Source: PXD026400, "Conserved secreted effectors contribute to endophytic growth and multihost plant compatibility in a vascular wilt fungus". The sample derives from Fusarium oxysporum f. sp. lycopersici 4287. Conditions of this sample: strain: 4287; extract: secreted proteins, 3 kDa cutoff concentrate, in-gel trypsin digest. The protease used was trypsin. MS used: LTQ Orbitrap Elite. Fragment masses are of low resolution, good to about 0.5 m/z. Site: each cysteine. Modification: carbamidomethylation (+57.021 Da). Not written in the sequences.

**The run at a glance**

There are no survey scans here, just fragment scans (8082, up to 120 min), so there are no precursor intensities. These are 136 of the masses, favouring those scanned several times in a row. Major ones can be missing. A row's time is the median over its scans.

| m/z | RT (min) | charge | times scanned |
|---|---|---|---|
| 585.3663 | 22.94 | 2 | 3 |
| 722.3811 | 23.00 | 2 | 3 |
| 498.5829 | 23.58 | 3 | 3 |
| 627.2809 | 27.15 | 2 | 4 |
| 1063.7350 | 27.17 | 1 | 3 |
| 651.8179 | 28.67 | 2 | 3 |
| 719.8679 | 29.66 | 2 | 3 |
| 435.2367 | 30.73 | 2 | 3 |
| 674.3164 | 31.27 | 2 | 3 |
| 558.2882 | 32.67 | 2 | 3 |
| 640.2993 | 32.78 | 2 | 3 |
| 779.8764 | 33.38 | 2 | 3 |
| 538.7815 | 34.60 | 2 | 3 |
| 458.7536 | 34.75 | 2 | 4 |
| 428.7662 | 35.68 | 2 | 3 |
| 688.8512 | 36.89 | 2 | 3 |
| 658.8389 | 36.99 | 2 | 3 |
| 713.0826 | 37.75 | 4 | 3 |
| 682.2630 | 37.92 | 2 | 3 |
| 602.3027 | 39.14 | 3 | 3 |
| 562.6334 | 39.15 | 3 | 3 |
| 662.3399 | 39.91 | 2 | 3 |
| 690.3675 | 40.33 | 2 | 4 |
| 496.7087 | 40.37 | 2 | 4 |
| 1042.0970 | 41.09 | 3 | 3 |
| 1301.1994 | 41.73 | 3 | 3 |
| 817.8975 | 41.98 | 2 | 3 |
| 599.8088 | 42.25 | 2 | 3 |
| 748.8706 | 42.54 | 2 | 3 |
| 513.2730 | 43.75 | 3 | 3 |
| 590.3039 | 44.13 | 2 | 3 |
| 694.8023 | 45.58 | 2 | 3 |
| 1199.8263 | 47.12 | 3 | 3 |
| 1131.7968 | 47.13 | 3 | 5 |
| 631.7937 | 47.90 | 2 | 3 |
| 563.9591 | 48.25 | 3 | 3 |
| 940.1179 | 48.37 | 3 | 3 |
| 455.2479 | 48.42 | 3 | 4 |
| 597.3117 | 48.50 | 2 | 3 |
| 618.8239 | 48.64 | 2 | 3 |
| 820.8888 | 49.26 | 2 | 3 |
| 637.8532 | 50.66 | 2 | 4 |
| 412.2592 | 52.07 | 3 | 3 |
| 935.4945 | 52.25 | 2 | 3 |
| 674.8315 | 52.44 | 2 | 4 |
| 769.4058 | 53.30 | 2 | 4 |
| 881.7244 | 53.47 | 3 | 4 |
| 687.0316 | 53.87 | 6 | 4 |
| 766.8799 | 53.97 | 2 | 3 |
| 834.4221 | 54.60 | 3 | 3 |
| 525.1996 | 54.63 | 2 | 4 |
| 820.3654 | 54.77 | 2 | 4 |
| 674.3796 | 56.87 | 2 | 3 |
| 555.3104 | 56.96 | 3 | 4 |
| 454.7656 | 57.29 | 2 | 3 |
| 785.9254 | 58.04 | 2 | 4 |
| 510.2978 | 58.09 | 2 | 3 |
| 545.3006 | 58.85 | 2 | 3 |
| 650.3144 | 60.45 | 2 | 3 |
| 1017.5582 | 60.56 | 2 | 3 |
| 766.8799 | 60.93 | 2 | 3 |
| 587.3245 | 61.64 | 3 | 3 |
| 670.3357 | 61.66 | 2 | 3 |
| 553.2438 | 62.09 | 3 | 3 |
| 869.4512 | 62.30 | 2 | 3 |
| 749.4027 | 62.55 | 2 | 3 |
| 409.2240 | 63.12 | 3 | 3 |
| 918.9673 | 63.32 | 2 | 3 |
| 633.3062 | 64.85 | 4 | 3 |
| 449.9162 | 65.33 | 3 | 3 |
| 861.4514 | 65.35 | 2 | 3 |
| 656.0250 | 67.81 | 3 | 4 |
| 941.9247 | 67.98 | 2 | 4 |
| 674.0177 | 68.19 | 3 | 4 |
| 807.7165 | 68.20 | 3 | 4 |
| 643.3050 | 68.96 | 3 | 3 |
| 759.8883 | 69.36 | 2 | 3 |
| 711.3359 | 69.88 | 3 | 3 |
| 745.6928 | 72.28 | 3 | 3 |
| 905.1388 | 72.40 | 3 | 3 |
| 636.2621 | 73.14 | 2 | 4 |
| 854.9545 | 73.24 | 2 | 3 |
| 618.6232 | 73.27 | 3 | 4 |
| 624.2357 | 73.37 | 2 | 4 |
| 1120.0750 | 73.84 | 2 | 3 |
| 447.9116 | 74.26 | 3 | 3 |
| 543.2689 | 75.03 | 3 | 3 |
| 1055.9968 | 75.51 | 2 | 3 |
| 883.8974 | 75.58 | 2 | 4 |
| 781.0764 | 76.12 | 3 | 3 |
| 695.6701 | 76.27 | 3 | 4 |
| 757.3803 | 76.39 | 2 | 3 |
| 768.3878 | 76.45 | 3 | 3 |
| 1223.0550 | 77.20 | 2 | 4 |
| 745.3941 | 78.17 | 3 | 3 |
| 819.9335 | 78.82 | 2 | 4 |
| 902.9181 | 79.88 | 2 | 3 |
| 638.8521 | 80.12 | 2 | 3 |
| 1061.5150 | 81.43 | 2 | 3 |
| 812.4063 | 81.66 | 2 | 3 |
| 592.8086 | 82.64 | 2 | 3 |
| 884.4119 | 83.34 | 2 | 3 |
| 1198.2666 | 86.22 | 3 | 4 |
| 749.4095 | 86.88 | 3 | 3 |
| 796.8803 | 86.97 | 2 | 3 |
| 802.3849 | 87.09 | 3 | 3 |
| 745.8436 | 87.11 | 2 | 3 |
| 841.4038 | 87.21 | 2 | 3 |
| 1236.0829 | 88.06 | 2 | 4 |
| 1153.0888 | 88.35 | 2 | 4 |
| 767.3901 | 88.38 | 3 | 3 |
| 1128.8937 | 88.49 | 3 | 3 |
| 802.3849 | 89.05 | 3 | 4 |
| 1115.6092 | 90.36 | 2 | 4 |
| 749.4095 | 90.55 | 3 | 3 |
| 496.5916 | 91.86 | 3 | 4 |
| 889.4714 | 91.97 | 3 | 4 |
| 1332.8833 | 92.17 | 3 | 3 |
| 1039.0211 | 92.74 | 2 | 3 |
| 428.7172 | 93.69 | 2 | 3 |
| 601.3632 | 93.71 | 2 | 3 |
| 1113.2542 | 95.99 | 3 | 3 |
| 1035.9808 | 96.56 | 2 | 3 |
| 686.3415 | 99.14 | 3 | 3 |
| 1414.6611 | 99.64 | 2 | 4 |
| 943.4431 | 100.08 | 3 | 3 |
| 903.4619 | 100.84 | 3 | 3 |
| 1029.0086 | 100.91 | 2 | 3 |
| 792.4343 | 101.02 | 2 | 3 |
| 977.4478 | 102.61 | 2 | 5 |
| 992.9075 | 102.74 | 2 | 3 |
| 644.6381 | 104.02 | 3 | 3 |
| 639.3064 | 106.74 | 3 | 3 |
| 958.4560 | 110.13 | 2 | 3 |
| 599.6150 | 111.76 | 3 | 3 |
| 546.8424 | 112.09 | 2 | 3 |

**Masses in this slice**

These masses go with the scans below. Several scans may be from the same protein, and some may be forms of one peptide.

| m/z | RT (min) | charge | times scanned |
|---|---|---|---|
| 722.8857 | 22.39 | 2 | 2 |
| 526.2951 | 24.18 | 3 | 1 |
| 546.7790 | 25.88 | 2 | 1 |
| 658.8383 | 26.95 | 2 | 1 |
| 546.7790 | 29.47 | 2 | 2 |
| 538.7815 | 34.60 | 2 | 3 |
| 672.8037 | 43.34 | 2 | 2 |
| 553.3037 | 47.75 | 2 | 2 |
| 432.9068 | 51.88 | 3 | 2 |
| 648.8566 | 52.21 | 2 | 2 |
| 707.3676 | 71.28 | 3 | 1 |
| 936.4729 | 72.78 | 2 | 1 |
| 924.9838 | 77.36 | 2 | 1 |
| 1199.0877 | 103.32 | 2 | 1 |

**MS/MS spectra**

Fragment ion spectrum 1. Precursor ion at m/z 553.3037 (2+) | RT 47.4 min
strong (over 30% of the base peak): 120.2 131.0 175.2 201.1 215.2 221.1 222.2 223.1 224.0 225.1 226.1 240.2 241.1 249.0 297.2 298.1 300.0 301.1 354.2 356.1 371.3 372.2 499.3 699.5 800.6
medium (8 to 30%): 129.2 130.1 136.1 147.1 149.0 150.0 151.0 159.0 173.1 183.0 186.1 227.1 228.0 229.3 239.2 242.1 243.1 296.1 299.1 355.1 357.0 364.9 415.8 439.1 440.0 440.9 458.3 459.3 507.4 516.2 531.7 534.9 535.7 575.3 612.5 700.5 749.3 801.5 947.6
Interpreted peaks: 175.2 = y_1 +R | 371.3 = y_3 +PV | 499.3 = y_4 +Q | 612.5 = y_5 +L | 699.5 = y_6 +S | 800.6 = y_7 +T | 947.6 = y_8 +F | 159.0 = b_2 +SA | 131.0 = a_2 | 120.2 = immonium F | 700.5 = y_6 M+1 | 801.5 = y_7 M+1
Hits:
- SAFTSLQPVR: 99%
Source protein: AA1-like domain-containing protein (FOXG_00148, A0A0J9U6T3)

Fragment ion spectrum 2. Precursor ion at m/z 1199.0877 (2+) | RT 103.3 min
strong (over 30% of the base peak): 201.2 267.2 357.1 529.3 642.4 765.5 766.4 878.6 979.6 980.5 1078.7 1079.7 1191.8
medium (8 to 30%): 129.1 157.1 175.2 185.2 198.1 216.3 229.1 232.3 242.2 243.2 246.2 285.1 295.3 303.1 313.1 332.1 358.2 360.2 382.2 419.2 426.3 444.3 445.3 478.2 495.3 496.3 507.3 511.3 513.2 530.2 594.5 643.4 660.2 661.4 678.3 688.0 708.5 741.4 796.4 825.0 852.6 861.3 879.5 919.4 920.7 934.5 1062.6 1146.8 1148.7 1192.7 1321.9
Interpreted peaks: 175.2 = y_1 +R | 232.3 = y_2 +G | 360.2 = y_3 +Q | 507.3 = y_4 +F | 594.5 = y_5 +S | 708.5 = y_6 +N | 765.5 = y_7 +G | 878.6 = y_8 +L | 979.6 = y_9 +T | 1078.7 = y_10 +V | 1191.8 = y_11 +I | 229.1 = b_2 +DL | 357.1 = b_3 +Q | 444.3 = b_4 +S | 678.3 = b_6 +SF | 426.3 = b_4-H2O | 513.2 = b_5-H2O | 201.2 = a_2 | 766.4 = y_7 M+1 | 879.5 = y_8 M+1 | 980.5 = y_9 M+1 | 1192.7 = y_11 M+1
Hits:
- DLQSSFPSQSEIVTLGNSFQGR: 99%
Source protein: Carboxypeptidase A4 (FOXG_13348, A0A0J9VV65)

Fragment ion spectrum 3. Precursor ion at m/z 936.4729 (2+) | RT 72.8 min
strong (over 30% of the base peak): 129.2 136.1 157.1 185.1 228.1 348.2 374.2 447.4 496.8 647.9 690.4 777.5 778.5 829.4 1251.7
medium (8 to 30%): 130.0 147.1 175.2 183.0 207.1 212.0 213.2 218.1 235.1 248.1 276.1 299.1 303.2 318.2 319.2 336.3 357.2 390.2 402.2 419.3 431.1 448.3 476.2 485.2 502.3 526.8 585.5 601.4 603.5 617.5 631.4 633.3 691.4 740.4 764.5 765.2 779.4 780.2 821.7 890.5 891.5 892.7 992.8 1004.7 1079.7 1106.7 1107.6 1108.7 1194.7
Interpreted peaks: 147.1 = y_1 +K | 218.1 = y_2 +A | 374.2 = y_4 +GV | 601.4 = y_6 +VQ | 764.5 = y_7 +Y | 496.8 = y_9++ +LD | 1079.7 = y_10 +S | 1194.7 = y_11 +D | 1251.7 = y_12 +G | 185.1 = b_2 +AL | 348.2 = b_3 +Y | 419.3 = b_4 +A | 129.2 = y_1-H2O | 299.1 = y_3-H2O | 485.2 = y_5-NH3 | 157.1 = a_2 | 502.3 = y_5 or b_5-H2O | 136.1 = immonium Y
Hits:
- ALYATTGDSLDYVQGVAK: 99%
Source protein: Carboxypeptidase A4 (FOXG_13348, A0A0J9VV65)

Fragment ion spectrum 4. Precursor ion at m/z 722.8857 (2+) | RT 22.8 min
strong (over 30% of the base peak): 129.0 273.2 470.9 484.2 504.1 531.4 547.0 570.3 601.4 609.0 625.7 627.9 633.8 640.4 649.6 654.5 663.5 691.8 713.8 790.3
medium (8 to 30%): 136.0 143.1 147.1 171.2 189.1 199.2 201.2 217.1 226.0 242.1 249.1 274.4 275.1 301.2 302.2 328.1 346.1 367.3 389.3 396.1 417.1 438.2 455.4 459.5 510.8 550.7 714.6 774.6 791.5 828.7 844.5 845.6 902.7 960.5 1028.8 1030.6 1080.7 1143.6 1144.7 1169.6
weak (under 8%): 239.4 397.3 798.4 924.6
Interpreted peaks: 147.1 = y_1 +K | 275.1 = y_2 +K | 389.3 = y_3 +N | 601.4 = y_5 +PD | 1028.8 = y_9 | 217.1 = b_2 +DT | 346.1 = b_3 +E | 417.1 = b_4 +A | 844.5 = b_8 | 129.0 = y_1-H2O | 199.2 = b_2-H2O | 328.1 = b_3-H2O | 189.1 = a_2 | 504.1 = b_5 or y_4 | 713.8 = parent-H2O++ | 845.6 = b_8 M+1
Hits:
- DTEASLKVPDNKK: 99%
Source protein: glucan endo-1,6-beta-glucosidase (FOXG_02921, A0A0J9UID5)

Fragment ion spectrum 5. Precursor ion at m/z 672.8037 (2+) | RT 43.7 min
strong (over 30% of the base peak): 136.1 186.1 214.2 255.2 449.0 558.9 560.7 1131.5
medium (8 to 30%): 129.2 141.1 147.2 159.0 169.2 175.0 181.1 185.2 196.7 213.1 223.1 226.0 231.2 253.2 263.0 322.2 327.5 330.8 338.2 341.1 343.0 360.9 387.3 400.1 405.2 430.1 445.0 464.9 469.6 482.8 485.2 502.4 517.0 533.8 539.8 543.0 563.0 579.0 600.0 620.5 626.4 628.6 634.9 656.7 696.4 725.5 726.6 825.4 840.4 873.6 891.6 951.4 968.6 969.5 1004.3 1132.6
Interpreted peaks: 338.2 = y_2 +YR | 626.4 = y_5 +CAG | 725.5 = y_6 +V | 840.4 = y_7 +D | 968.6 = y_8 +Q | 1131.5 = y_9 +Y | 214.2 = b_2 +NV | 951.4 = y_8-NH3 | 186.1 = a_2 | 136.1 = immonium Y | 726.6 = y_6 M+1 | 969.5 = y_8 M+1 | 1132.6 = y_9 M+1
Hits:
- NVYQDVCAGYR: 99%
Source protein: glucan endo-1,6-beta-glucosidase (FOXG_02921, A0A0J9UID5)

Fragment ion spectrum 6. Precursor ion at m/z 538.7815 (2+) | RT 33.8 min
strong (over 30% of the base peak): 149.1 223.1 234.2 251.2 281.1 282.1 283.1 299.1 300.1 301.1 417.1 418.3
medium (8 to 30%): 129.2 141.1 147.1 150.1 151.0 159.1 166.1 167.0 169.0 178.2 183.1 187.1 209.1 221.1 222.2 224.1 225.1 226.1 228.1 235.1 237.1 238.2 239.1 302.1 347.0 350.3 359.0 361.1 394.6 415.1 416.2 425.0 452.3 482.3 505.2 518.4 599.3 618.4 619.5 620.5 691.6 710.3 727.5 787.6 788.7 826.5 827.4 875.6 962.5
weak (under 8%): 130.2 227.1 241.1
Interpreted peaks: 147.1 = y_1 +K | 234.2 = y_2 +S | 452.3 = y_4 +MS | 599.3 = y_5 +F | 727.5 = y_6 +Q | 826.5 = y_7 +V | 482.3 = y_8++ +H | 251.2 = b_2 +LH | 350.3 = b_3 +V | 129.2 = y_1-H2O | 710.3 = y_6-NH3 | 223.1 = a_2 | 827.4 = y_7 M+1
Hits:
- LHVQFMSSK: 99%
Source protein: glucan endo-1,6-beta-glucosidase (FOXG_02921, A0A0J9UID5)

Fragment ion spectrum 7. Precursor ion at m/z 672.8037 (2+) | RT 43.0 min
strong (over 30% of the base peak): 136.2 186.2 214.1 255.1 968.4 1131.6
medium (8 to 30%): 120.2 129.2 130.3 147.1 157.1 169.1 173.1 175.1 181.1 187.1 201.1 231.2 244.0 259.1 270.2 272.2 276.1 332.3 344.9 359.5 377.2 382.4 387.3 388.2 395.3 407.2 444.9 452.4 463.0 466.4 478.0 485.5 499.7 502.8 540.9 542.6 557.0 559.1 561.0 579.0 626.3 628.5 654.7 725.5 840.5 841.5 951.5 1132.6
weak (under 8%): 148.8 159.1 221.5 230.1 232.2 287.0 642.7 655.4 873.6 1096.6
The same precursor as scan 5. Recurring here: that scan's b_2, y_5, y_6, y_7, y_8 and y_9.
Interpreted peaks: 175.1 = y_1 +R | 395.3 = y_3 +GY | 466.4 = y_4 +A | 626.3 = y_5 +C | 725.5 = y_6 +V | 840.5 = y_7 +D | 968.4 = y_8 +Q | 1131.6 = y_9 +Y | 214.1 = b_2 +NV | 377.2 = b_3 +Y | 951.5 = y_8-NH3 | 186.2 = a_2 | 136.2 = immonium Y | 841.5 = y_7 M+1 | 1132.6 = y_9 M+1
Hits:
- NVYQDVCAGYR: 99%
Source protein: glucan endo-1,6-beta-glucosidase (FOXG_02921, A0A0J9UID5)

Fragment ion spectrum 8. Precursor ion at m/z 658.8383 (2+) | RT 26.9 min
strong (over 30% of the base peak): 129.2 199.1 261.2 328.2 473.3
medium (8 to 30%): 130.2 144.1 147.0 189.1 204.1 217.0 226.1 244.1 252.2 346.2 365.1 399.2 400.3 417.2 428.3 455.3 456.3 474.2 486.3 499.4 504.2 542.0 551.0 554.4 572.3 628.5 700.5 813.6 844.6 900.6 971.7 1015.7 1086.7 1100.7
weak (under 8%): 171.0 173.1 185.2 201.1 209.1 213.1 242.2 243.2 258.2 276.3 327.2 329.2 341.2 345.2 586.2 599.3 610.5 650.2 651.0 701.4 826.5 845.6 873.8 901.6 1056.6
Compared with scan 4, the neutral mass is about 128.09 Da lighter. Recurring here: scan 4's b_2, b_3, b_4, b_8 and y_1. Moved by the same mass: that scan's y_3 to 261.2 (y_2 here), y_5 to 473.3 (y_4 here), y_9 to 900.6 (y_8 here).
Interpreted peaks: 147.0 = y_1 +K | 261.2 = y_2 +N | 473.3 = y_4 +PD | 572.3 = y_5 +V | 700.5 = y_6 +K | 813.6 = y_7 +L | 900.6 = y_8 +S | 971.7 = y_9 +A | 1100.7 = y_10 +E | 551.0 = y_10++ | 217.0 = b_2 +DT | 346.2 = b_3 +E | 417.2 = b_4 +A | 504.2 = b_5 +S | 844.6 = b_8 +LKV | 1056.6 = b_10 +PD | 129.2 = y_1-H2O | 244.1 = y_2-NH3 | 455.3 = y_4-H2O | 554.4 = y_5-H2O | 542.0 = y_10-H2O++ | 199.1 = b_2-H2O | 328.2 = b_3-H2O | 399.2 = b_4-H2O | 486.3 = b_5-H2O | 599.3 = b_6-H2O | 826.5 = b_8-H2O | 189.1 = a_2 | 474.2 = y_4 M+1 | 701.4 = y_6 M+1 | 845.6 = b_8 M+1 | 901.6 = y_8 M+1
Hits:
- DTEASLKVPDNK: 99%
Source protein: glucan endo-1,6-beta-glucosidase (FOXG_02921, A0A0J9UID5)

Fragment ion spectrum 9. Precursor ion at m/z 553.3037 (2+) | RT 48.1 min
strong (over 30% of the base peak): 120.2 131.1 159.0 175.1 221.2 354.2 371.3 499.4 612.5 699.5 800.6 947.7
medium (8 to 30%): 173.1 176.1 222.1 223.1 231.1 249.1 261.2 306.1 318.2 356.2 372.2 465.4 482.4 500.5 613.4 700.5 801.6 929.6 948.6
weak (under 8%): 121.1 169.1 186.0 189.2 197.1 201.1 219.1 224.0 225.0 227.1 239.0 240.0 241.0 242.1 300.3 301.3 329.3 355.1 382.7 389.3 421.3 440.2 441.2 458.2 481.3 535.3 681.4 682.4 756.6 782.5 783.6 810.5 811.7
Same precursor as scan 1. The peaks in common include scan 1's b_2, y_1, y_3, y_4, y_5, y_6, y_7 and y_8.
Interpreted peaks: 175.1 = y_1 +R | 371.3 = y_3 +PV | 499.4 = y_4 +Q | 612.5 = y_5 +L | 699.5 = y_6 +S | 800.6 = y_7 +T | 947.7 = y_8 +F | 159.0 = b_2 +SA | 306.1 = b_3 +F | 481.3 = y_4-H2O | 482.4 = y_4-NH3 | 681.4 = y_6-H2O | 782.5 = y_7-H2O | 929.6 = y_8-H2O | 465.4 = y_8-H2O++ | 389.3 = b_4-H2O | 131.1 = a_2 | 120.2 = immonium F | 372.2 = y_3 M+1 | 500.5 = y_4 M+1 | 613.4 = y_5 M+1 | 700.5 = y_6 M+1 | 801.6 = y_7 M+1 | 948.6 = y_8 M+1
Hits:
- SAFTSLQPVR: 99%
Source protein: AA1-like domain-containing protein (FOXG_00148, A0A0J9U6T3)

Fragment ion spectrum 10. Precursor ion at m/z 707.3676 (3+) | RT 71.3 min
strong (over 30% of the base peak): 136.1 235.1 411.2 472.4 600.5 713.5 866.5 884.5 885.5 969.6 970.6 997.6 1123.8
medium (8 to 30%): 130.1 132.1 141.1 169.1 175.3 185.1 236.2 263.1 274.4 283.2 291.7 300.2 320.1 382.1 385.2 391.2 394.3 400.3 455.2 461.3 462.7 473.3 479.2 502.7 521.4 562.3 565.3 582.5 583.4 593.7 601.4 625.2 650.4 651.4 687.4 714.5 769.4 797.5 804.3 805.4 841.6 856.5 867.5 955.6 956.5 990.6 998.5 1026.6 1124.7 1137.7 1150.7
Interpreted peaks: 175.3 = y_1 +R | 274.4 = y_2 +V | 472.4 = y_4 +PT | 600.5 = y_5 +Q | 713.5 = y_6 +I | 841.6 = y_7 +Q | 955.6 = y_8 +N | 1026.6 = y_9 +A | 1123.8 = y_10 +P | 562.3 = y_10++ | 650.4 = b_6 | 797.5 = b_7 +F | 884.5 = b_8 +S | 997.6 = b_9 +L | 866.5 = b_8-H2O | 769.4 = a_7 | 856.5 = a_8 | 583.4 = b_11++ or y_5-NH3 | 136.1 = immonium Y | 473.3 = y_4 M+1 | 601.4 = y_5 M+1 | 651.4 = b_6 M+1 | 714.5 = y_6 M+1 | 885.5 = b_8 M+1 | 956.5 = y_8 M+1 | 998.5 = b_9 M+1 | 1124.7 = y_10 M+1
Hits:
- DRGTYGFSLPANQIQPTVR: 99%
Source protein: Carboxypeptidase A4 (FOXG_13348, A0A0J9VV65)

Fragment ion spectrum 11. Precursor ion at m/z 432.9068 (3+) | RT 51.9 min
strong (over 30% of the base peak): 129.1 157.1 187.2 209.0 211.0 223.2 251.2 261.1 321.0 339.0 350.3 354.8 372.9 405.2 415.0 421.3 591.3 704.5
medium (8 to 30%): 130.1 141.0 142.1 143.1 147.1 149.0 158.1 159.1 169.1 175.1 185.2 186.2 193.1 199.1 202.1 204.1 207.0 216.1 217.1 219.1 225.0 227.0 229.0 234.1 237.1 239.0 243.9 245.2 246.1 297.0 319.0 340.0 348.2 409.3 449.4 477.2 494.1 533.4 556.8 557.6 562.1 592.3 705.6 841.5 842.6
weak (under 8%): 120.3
Interpreted peaks: 147.1 = y_1 +K | 204.1 = y_2 +G | 261.1 = y_3 +G | 348.2 = y_4 +S | 405.2 = y_5 +G | 591.3 = y_6 +W | 704.5 = y_7 +I | 841.5 = y_8 +H | 421.3 = y_8++ | 556.8 = y_11++ +TGI | 185.2 = b_2 +AL | 129.1 = y_1-H2O | 157.1 = a_2 | 159.1 = immonium W | 592.3 = y_6 M+1 | 705.6 = y_7 M+1 | 842.6 = y_8 M+1
Hits:
- ALTGIHIWGSGGK: 99%
Source protein: Carboxypeptidase A4 (FOXG_13348, A0A0J9VV65)

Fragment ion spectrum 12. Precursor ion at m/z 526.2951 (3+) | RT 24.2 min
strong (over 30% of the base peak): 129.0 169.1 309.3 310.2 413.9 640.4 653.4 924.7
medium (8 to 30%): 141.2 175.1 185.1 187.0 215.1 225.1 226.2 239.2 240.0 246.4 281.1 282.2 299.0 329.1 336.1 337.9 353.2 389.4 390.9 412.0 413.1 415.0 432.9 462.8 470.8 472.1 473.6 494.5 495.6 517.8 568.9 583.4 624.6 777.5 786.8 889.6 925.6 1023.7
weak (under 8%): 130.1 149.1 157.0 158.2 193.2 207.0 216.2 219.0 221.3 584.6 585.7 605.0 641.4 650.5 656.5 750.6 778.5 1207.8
Interpreted peaks: 175.1 = y_1 +R | 246.4 = y_2 +A | 583.4 = y_5 +TVH | 640.4 = y_6 +G | 777.5 = y_7 +H | 389.4 = y_7++ | 924.7 = y_8 +F | 462.8 = y_8++ | 309.3 = y_8+++ | 1023.7 = y_9 +V | 568.9 = y_10++ +I | 1207.8 = y_11 +A | 221.3 = b_5++ | 158.2 = y_1-NH3 | 353.2 = b_4-NH3 | 653.4 = b_7 or y_12++ | 641.4 = y_6 M+1 | 778.5 = y_7 M+1 | 925.6 = y_8 M+1
Hits:
- GSKPAIVFHGTVHAR: 98%
Source protein: Carboxypeptidase A4 (FOXG_13348, A0A0J9VV65)

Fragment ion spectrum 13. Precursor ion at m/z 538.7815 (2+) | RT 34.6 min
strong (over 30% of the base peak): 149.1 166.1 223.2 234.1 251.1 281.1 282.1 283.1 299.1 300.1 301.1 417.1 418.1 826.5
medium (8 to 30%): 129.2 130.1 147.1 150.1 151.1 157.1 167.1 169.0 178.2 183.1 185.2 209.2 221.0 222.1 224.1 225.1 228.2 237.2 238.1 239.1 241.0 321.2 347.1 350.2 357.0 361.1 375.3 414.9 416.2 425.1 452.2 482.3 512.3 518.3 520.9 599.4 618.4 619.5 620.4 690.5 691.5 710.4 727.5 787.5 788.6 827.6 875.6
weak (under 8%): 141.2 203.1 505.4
Same precursor as scan 6. Shared peaks include scan 6's b_3, y_1, y_2, y_4, y_5, y_6, y_7 and y_8++.
Interpreted peaks: 147.1 = y_1 +K | 234.1 = y_2 +S | 321.2 = y_3 +S | 452.2 = y_4 +M | 599.4 = y_5 +F | 727.5 = y_6 +Q | 826.5 = y_7 +V | 482.3 = y_8++ +H | 251.1 = b_2 +LH | 350.2 = b_3 +V | 129.2 = y_1-H2O | 223.2 = a_2 | 827.6 = y_7 M+1
Hits:
- LHVQFMSSK: 99%
Source protein: glucan endo-1,6-beta-glucosidase (FOXG_02921, A0A0J9UID5)

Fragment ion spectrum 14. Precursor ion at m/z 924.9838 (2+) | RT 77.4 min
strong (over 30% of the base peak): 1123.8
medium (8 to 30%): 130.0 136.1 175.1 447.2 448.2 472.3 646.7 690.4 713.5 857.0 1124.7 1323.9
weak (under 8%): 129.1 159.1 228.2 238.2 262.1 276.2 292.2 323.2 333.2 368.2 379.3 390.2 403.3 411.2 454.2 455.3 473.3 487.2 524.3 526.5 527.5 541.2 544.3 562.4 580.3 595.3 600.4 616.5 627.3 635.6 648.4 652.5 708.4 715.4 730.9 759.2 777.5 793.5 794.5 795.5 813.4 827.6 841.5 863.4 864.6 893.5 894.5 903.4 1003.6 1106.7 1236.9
Against scan 10, the neutral mass is about 271.13 Da lighter. The peaks in common include that scan's y_1, y_4, y_5, y_6, y_7, y_10 and y_10++. Shifted by that mass: that scan's b_6 to 379.3 (b_4 here), b_7 to 526.5 (b_5 here).
Interpreted peaks: 175.1 = y_1 +R | 472.3 = y_4 +PTV | 600.4 = y_5 +Q | 713.5 = y_6 +I | 841.5 = y_7 +Q | 1123.8 = y_10 +PAN | 562.4 = y_10++ | 1236.9 = y_11 +L | 1323.9 = y_12 +S | 159.1 = b_2 +GT | 379.3 = b_4 +YG | 526.5 = b_5 +F | 894.5 = b_9 | 455.3 = y_4-NH3 | 1106.7 = y_10-NH3 | 595.3 = b_6-H2O | 708.4 = b_7-H2O | 136.1 = immonium Y | 473.3 = y_4 M+1 | 1124.7 = y_10 M+1
Hits:
- GTYGFSLPANQIQPTVR: 99%
Source protein: Carboxypeptidase A4 (FOXG_13348, A0A0J9VV65)

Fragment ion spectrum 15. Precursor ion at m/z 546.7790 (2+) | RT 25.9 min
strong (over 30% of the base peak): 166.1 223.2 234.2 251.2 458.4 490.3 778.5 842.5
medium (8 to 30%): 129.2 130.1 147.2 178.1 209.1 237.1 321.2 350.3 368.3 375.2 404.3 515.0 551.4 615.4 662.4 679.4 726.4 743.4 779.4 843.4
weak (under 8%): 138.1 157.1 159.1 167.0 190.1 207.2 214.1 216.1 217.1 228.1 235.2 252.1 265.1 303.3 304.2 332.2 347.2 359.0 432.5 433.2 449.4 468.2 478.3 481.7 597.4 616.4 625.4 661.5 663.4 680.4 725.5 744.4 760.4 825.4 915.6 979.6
Against scan 6, this peptide measures about 15.99 Da heavier. Recurring here: that scan's b_2, b_3, y_1 and y_2. Moved by the same mass, divided by the ion's charge: that scan's y_4 to 468.2, y_5 to 615.4, y_6 to 743.4, y_7 to 842.5, y_8++ to 490.3.
Interpreted peaks: 147.2 = y_1 +K | 234.2 = y_2 +S | 321.2 = y_3 +S | 468.2 = y_4 +M[Oxidation] | 615.4 = y_5 +F | 743.4 = y_6 +Q | 842.5 = y_7 +V | 979.6 = y_8 +H | 490.3 = y_8++ | 251.2 = b_2 +LH | 350.3 = b_3 +V | 478.3 = b_4 +Q | 625.4 = b_5 +F | 129.2 = y_1-H2O | 216.1 = y_2-H2O | 303.3 = y_3-H2O | 725.5 = y_6-H2O | 726.4 = y_6-NH3 | 825.4 = y_7-NH3 | 223.2 = a_2 | 616.4 = y_5 M+1 | 843.4 = y_7 M+1
Hits:
- LHVQFM[Oxidation]SSK: 99%
Source protein: glucan endo-1,6-beta-glucosidase (FOXG_02921, A0A0J9UID5)

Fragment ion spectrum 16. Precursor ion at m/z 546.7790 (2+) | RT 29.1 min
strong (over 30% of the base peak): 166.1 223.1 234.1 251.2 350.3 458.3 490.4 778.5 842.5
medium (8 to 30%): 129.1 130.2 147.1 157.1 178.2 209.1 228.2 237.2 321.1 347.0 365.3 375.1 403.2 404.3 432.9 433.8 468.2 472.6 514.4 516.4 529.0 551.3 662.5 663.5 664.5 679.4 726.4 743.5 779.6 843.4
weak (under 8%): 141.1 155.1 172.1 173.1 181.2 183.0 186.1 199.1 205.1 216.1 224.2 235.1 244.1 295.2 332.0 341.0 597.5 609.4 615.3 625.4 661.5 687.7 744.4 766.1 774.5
The same precursor as scan 15, but 3 min later. Shared peaks include that scan's y_1, y_2, y_3, y_4, y_5, y_6, y_7 and y_8++.
Interpreted peaks: 147.1 = y_1 +K | 234.1 = y_2 +S | 321.1 = y_3 +S | 468.2 = y_4 +M[Oxidation] | 615.3 = y_5 +F | 743.5 = y_6 +Q | 842.5 = y_7 +V | 490.4 = y_8++ +H | 251.2 = b_2 +LH | 350.3 = b_3 +V | 625.4 = b_5 +QF | 129.1 = y_1-H2O | 216.1 = y_2-H2O | 726.4 = y_6-NH3 | 223.1 = a_2 | 843.4 = y_7 M+1
Hits:
- LHVQFM[Oxidation]SSK: 99%
Source protein: glucan endo-1,6-beta-glucosidase (FOXG_02921, A0A0J9UID5)

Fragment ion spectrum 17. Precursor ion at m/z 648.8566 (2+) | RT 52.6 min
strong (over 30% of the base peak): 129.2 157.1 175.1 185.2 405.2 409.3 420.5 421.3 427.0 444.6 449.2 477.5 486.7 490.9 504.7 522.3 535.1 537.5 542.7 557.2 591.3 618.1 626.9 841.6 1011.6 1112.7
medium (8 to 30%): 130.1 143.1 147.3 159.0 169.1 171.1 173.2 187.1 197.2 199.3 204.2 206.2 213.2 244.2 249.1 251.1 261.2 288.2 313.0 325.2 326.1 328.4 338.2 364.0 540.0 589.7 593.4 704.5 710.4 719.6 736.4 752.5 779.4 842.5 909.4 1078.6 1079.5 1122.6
The same neutral mass as scan 11, in a different charge state. The peaks in common include scan 11's y_1, y_2, y_3, y_5, y_6, y_7, y_8 and y_8++.
Interpreted peaks: 147.3 = y_1 +K | 204.2 = y_2 +G | 261.2 = y_3 +G | 405.2 = y_5 +GS | 591.3 = y_6 +W | 704.5 = y_7 +I | 841.6 = y_8 +H | 421.3 = y_8++ | 1011.6 = y_10 +GI | 1112.7 = y_11 +T | 185.2 = b_2 +AL | 593.4 = b_6 | 129.2 = y_1-H2O | 187.1 = y_2-NH3 | 244.2 = y_3-NH3 | 325.2 = b_4-H2O | 157.1 = a_2 | 1122.6 = a_12 | 159.0 = immonium W | 842.5 = y_8 M+1
Hits:
- ALTGIHIWGSGGK: 99%
Source protein: Carboxypeptidase A4 (FOXG_13348, A0A0J9VV65)

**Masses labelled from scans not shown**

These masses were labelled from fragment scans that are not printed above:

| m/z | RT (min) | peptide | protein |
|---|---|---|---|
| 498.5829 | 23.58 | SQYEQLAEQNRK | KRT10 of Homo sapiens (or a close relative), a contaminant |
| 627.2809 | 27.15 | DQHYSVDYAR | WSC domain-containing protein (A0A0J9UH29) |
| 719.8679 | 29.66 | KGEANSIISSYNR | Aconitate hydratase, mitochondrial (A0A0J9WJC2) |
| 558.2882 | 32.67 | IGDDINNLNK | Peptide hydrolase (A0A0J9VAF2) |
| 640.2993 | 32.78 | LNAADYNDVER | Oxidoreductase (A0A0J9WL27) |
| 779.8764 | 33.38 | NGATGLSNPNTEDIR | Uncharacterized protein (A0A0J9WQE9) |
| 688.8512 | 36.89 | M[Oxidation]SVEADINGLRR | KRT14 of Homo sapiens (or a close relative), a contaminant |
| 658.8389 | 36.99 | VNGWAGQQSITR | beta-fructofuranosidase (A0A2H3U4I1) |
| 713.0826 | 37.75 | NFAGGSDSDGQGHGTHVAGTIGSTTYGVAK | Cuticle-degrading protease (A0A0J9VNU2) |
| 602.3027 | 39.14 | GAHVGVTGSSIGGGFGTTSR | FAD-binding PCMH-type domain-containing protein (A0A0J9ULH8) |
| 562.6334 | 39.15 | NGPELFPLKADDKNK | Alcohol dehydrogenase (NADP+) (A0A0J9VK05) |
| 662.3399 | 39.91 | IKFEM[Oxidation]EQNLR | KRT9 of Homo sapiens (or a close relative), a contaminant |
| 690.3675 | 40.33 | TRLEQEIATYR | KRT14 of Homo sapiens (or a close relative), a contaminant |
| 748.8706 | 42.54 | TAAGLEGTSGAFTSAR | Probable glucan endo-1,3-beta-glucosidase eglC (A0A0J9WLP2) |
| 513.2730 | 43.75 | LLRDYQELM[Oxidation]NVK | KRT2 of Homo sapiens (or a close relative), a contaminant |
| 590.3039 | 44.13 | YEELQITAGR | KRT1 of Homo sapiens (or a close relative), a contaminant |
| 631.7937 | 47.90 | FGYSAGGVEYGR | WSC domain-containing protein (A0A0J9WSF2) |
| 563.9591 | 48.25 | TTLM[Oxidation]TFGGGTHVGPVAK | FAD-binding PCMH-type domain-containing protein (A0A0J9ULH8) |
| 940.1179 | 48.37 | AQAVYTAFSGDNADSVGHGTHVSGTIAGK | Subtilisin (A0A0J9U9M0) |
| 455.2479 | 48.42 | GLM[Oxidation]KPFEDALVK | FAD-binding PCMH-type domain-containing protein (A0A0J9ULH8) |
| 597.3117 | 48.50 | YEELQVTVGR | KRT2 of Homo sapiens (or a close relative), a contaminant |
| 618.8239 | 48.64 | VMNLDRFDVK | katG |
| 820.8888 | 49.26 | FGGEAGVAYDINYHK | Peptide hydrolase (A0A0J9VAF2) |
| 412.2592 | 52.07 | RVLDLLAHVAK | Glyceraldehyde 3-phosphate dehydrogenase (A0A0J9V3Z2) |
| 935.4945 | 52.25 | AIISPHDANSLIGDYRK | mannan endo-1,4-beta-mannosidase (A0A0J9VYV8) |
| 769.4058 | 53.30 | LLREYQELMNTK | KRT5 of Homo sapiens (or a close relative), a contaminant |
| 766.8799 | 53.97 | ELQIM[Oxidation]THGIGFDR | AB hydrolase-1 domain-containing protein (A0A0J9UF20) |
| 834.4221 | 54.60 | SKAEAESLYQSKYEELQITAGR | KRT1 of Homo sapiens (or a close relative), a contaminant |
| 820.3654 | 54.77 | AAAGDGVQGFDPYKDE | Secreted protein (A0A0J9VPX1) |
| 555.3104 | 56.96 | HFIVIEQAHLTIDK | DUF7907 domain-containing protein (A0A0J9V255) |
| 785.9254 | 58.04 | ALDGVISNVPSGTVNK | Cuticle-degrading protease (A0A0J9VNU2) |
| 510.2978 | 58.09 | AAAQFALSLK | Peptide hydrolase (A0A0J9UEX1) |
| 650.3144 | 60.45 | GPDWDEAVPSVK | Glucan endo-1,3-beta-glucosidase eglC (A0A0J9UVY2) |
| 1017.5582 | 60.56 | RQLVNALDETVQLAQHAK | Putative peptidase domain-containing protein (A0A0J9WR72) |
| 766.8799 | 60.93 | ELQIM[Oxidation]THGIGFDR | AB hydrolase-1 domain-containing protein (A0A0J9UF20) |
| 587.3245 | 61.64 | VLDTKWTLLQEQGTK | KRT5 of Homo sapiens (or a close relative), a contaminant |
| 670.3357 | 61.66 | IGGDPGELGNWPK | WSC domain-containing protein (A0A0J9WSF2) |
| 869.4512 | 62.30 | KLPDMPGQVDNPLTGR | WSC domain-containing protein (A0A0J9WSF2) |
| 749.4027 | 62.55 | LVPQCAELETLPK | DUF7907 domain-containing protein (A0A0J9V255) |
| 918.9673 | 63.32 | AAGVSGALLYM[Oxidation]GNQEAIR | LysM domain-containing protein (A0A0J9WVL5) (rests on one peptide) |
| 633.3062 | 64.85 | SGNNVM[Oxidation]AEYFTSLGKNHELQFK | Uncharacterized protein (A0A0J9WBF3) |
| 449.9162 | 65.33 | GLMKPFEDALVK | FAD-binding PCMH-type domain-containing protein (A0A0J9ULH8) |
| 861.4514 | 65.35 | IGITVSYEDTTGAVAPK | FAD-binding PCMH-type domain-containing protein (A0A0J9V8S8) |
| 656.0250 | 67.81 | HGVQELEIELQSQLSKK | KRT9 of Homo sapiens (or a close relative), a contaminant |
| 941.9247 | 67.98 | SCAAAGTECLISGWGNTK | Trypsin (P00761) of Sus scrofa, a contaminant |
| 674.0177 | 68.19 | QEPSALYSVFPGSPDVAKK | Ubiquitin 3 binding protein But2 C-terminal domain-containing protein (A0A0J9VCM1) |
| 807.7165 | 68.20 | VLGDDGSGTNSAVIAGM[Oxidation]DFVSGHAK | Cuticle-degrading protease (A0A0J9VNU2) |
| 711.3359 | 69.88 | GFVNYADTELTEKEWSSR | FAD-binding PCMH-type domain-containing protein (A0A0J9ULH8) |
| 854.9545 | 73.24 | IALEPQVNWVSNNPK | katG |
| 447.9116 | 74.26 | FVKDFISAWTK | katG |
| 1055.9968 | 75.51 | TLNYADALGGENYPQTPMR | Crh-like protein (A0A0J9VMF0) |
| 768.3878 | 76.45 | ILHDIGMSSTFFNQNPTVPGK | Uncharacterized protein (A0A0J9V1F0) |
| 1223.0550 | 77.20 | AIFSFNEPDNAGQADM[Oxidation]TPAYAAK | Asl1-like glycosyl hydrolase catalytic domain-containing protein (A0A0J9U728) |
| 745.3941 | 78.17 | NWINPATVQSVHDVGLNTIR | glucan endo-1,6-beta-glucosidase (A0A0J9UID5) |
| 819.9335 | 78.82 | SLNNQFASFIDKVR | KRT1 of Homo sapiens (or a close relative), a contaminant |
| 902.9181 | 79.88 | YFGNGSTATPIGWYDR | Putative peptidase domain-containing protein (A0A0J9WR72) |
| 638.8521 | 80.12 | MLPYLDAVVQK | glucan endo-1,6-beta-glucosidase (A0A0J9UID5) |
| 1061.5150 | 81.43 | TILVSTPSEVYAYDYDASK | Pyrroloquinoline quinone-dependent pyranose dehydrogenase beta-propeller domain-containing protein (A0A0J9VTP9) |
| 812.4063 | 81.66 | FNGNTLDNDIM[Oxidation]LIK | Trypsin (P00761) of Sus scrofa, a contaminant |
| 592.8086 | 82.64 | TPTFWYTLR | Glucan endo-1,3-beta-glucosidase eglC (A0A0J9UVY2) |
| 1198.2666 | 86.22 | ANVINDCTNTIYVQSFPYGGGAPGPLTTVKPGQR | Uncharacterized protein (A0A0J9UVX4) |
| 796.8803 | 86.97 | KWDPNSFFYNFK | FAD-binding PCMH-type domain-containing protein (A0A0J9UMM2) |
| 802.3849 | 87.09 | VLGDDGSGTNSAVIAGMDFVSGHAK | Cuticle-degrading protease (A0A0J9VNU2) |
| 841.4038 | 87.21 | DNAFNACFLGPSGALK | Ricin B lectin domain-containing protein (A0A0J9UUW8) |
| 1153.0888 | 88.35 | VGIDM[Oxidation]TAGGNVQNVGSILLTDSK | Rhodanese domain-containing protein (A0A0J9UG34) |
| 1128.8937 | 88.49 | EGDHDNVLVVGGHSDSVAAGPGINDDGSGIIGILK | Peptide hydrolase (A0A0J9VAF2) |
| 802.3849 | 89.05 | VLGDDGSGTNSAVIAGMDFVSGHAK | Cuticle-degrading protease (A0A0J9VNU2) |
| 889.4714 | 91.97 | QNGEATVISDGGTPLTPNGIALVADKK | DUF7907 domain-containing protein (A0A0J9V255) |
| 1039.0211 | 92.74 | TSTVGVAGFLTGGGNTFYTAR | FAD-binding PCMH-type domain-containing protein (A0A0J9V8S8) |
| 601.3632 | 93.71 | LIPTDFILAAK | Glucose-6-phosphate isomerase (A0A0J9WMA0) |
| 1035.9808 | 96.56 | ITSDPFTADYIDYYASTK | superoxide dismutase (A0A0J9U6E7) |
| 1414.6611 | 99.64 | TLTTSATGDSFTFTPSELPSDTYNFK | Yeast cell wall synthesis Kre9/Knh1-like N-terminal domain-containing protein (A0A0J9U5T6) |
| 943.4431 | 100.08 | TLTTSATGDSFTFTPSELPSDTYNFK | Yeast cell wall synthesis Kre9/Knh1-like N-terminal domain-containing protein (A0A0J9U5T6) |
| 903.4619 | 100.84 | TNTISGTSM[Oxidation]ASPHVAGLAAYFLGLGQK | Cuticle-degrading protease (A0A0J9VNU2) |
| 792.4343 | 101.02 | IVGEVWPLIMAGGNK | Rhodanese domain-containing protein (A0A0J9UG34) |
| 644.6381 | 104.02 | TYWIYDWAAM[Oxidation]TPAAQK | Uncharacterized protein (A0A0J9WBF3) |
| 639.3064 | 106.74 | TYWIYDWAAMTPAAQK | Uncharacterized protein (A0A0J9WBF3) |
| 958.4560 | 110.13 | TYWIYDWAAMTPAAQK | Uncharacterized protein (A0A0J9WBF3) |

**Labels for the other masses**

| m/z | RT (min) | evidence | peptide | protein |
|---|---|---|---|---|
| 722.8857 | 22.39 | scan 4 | DTEASLKVPDNKK | glucan endo-1,6-beta-glucosidase (A0A0J9UID5) |
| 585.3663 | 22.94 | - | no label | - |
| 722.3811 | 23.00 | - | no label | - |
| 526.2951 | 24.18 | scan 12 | GSKPAIVFHGTVHAR | Carboxypeptidase A4 (A0A0J9VV65) |
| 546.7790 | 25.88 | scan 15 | LHVQFM[Oxidation]SSK | glucan endo-1,6-beta-glucosidase (A0A0J9UID5) |
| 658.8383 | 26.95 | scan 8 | DTEASLKVPDNK | glucan endo-1,6-beta-glucosidase (A0A0J9UID5) |
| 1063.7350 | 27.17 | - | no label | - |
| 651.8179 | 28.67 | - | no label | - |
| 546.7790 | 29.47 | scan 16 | LHVQFM[Oxidation]SSK | glucan endo-1,6-beta-glucosidase (A0A0J9UID5) |
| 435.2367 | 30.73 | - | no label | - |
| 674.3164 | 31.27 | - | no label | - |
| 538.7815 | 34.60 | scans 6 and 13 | LHVQFMSSK | glucan endo-1,6-beta-glucosidase (A0A0J9UID5) |
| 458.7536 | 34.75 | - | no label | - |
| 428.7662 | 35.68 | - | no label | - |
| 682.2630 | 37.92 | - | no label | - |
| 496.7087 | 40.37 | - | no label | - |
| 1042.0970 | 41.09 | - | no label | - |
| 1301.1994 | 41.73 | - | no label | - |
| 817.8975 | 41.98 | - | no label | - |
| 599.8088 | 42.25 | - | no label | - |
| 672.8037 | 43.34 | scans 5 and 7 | NVYQDVCAGYR | glucan endo-1,6-beta-glucosidase (A0A0J9UID5) |
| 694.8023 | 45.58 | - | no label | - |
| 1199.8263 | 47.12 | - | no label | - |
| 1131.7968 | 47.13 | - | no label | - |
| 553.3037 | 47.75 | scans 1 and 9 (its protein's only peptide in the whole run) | SAFTSLQPVR | AA1-like domain-containing protein (A0A0J9U6T3) (rests on one peptide) |
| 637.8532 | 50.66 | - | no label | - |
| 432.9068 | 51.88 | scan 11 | ALTGIHIWGSGGK | Carboxypeptidase A4 (A0A0J9VV65) |
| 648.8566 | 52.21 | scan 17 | ALTGIHIWGSGGK | Carboxypeptidase A4 (A0A0J9VV65) |
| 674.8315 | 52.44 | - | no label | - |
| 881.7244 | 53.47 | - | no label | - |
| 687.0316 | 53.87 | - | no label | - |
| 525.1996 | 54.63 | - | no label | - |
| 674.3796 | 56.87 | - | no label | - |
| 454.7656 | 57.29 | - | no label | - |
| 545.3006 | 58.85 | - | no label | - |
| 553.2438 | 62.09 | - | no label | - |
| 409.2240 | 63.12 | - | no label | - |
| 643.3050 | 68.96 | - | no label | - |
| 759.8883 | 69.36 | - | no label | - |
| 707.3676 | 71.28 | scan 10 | DRGTYGFSLPANQIQPTVR | Carboxypeptidase A4 (A0A0J9VV65) |
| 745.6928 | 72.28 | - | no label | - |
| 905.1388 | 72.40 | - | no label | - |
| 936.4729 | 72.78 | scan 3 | ALYATTGDSLDYVQGVAK | Carboxypeptidase A4 (A0A0J9VV65) |
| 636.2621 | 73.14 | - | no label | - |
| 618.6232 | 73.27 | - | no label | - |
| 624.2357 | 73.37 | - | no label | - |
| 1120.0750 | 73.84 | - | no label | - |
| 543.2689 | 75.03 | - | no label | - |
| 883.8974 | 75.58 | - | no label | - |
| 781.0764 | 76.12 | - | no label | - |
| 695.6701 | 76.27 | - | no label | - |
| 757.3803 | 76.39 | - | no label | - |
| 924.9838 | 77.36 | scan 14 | GTYGFSLPANQIQPTVR | Carboxypeptidase A4 (A0A0J9VV65) |
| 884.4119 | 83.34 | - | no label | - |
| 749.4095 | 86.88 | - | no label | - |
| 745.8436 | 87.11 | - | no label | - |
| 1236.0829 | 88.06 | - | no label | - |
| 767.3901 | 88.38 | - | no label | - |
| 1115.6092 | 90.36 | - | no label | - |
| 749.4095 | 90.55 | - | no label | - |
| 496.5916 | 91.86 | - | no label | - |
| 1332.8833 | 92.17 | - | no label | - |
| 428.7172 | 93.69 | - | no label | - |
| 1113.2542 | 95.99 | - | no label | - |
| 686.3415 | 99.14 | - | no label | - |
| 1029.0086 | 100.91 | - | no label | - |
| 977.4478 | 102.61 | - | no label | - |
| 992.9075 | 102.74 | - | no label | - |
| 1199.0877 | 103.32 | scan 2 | DLQSSFPSQSEIVTLGNSFQGR | Carboxypeptidase A4 (A0A0J9VV65) |
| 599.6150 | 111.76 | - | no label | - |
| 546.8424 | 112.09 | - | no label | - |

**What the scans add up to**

- Scans 2, 3, 10, 11, 12, 14 and 17: 6 peptides of Carboxypeptidase A4 (FOXG_13348, A0A0J9VV65). These scans cover residues 125-174, 354-371 and 382-400 of its 413 residues.
- Scans 4, 5, 6, 7, 8, 13, 15 and 16: 4 peptides of glucan endo-1,6-beta-glucosidase (FOXG_02921, A0A0J9UID5). These scans cover residues 269-290 and 420-430 of its 430 residues.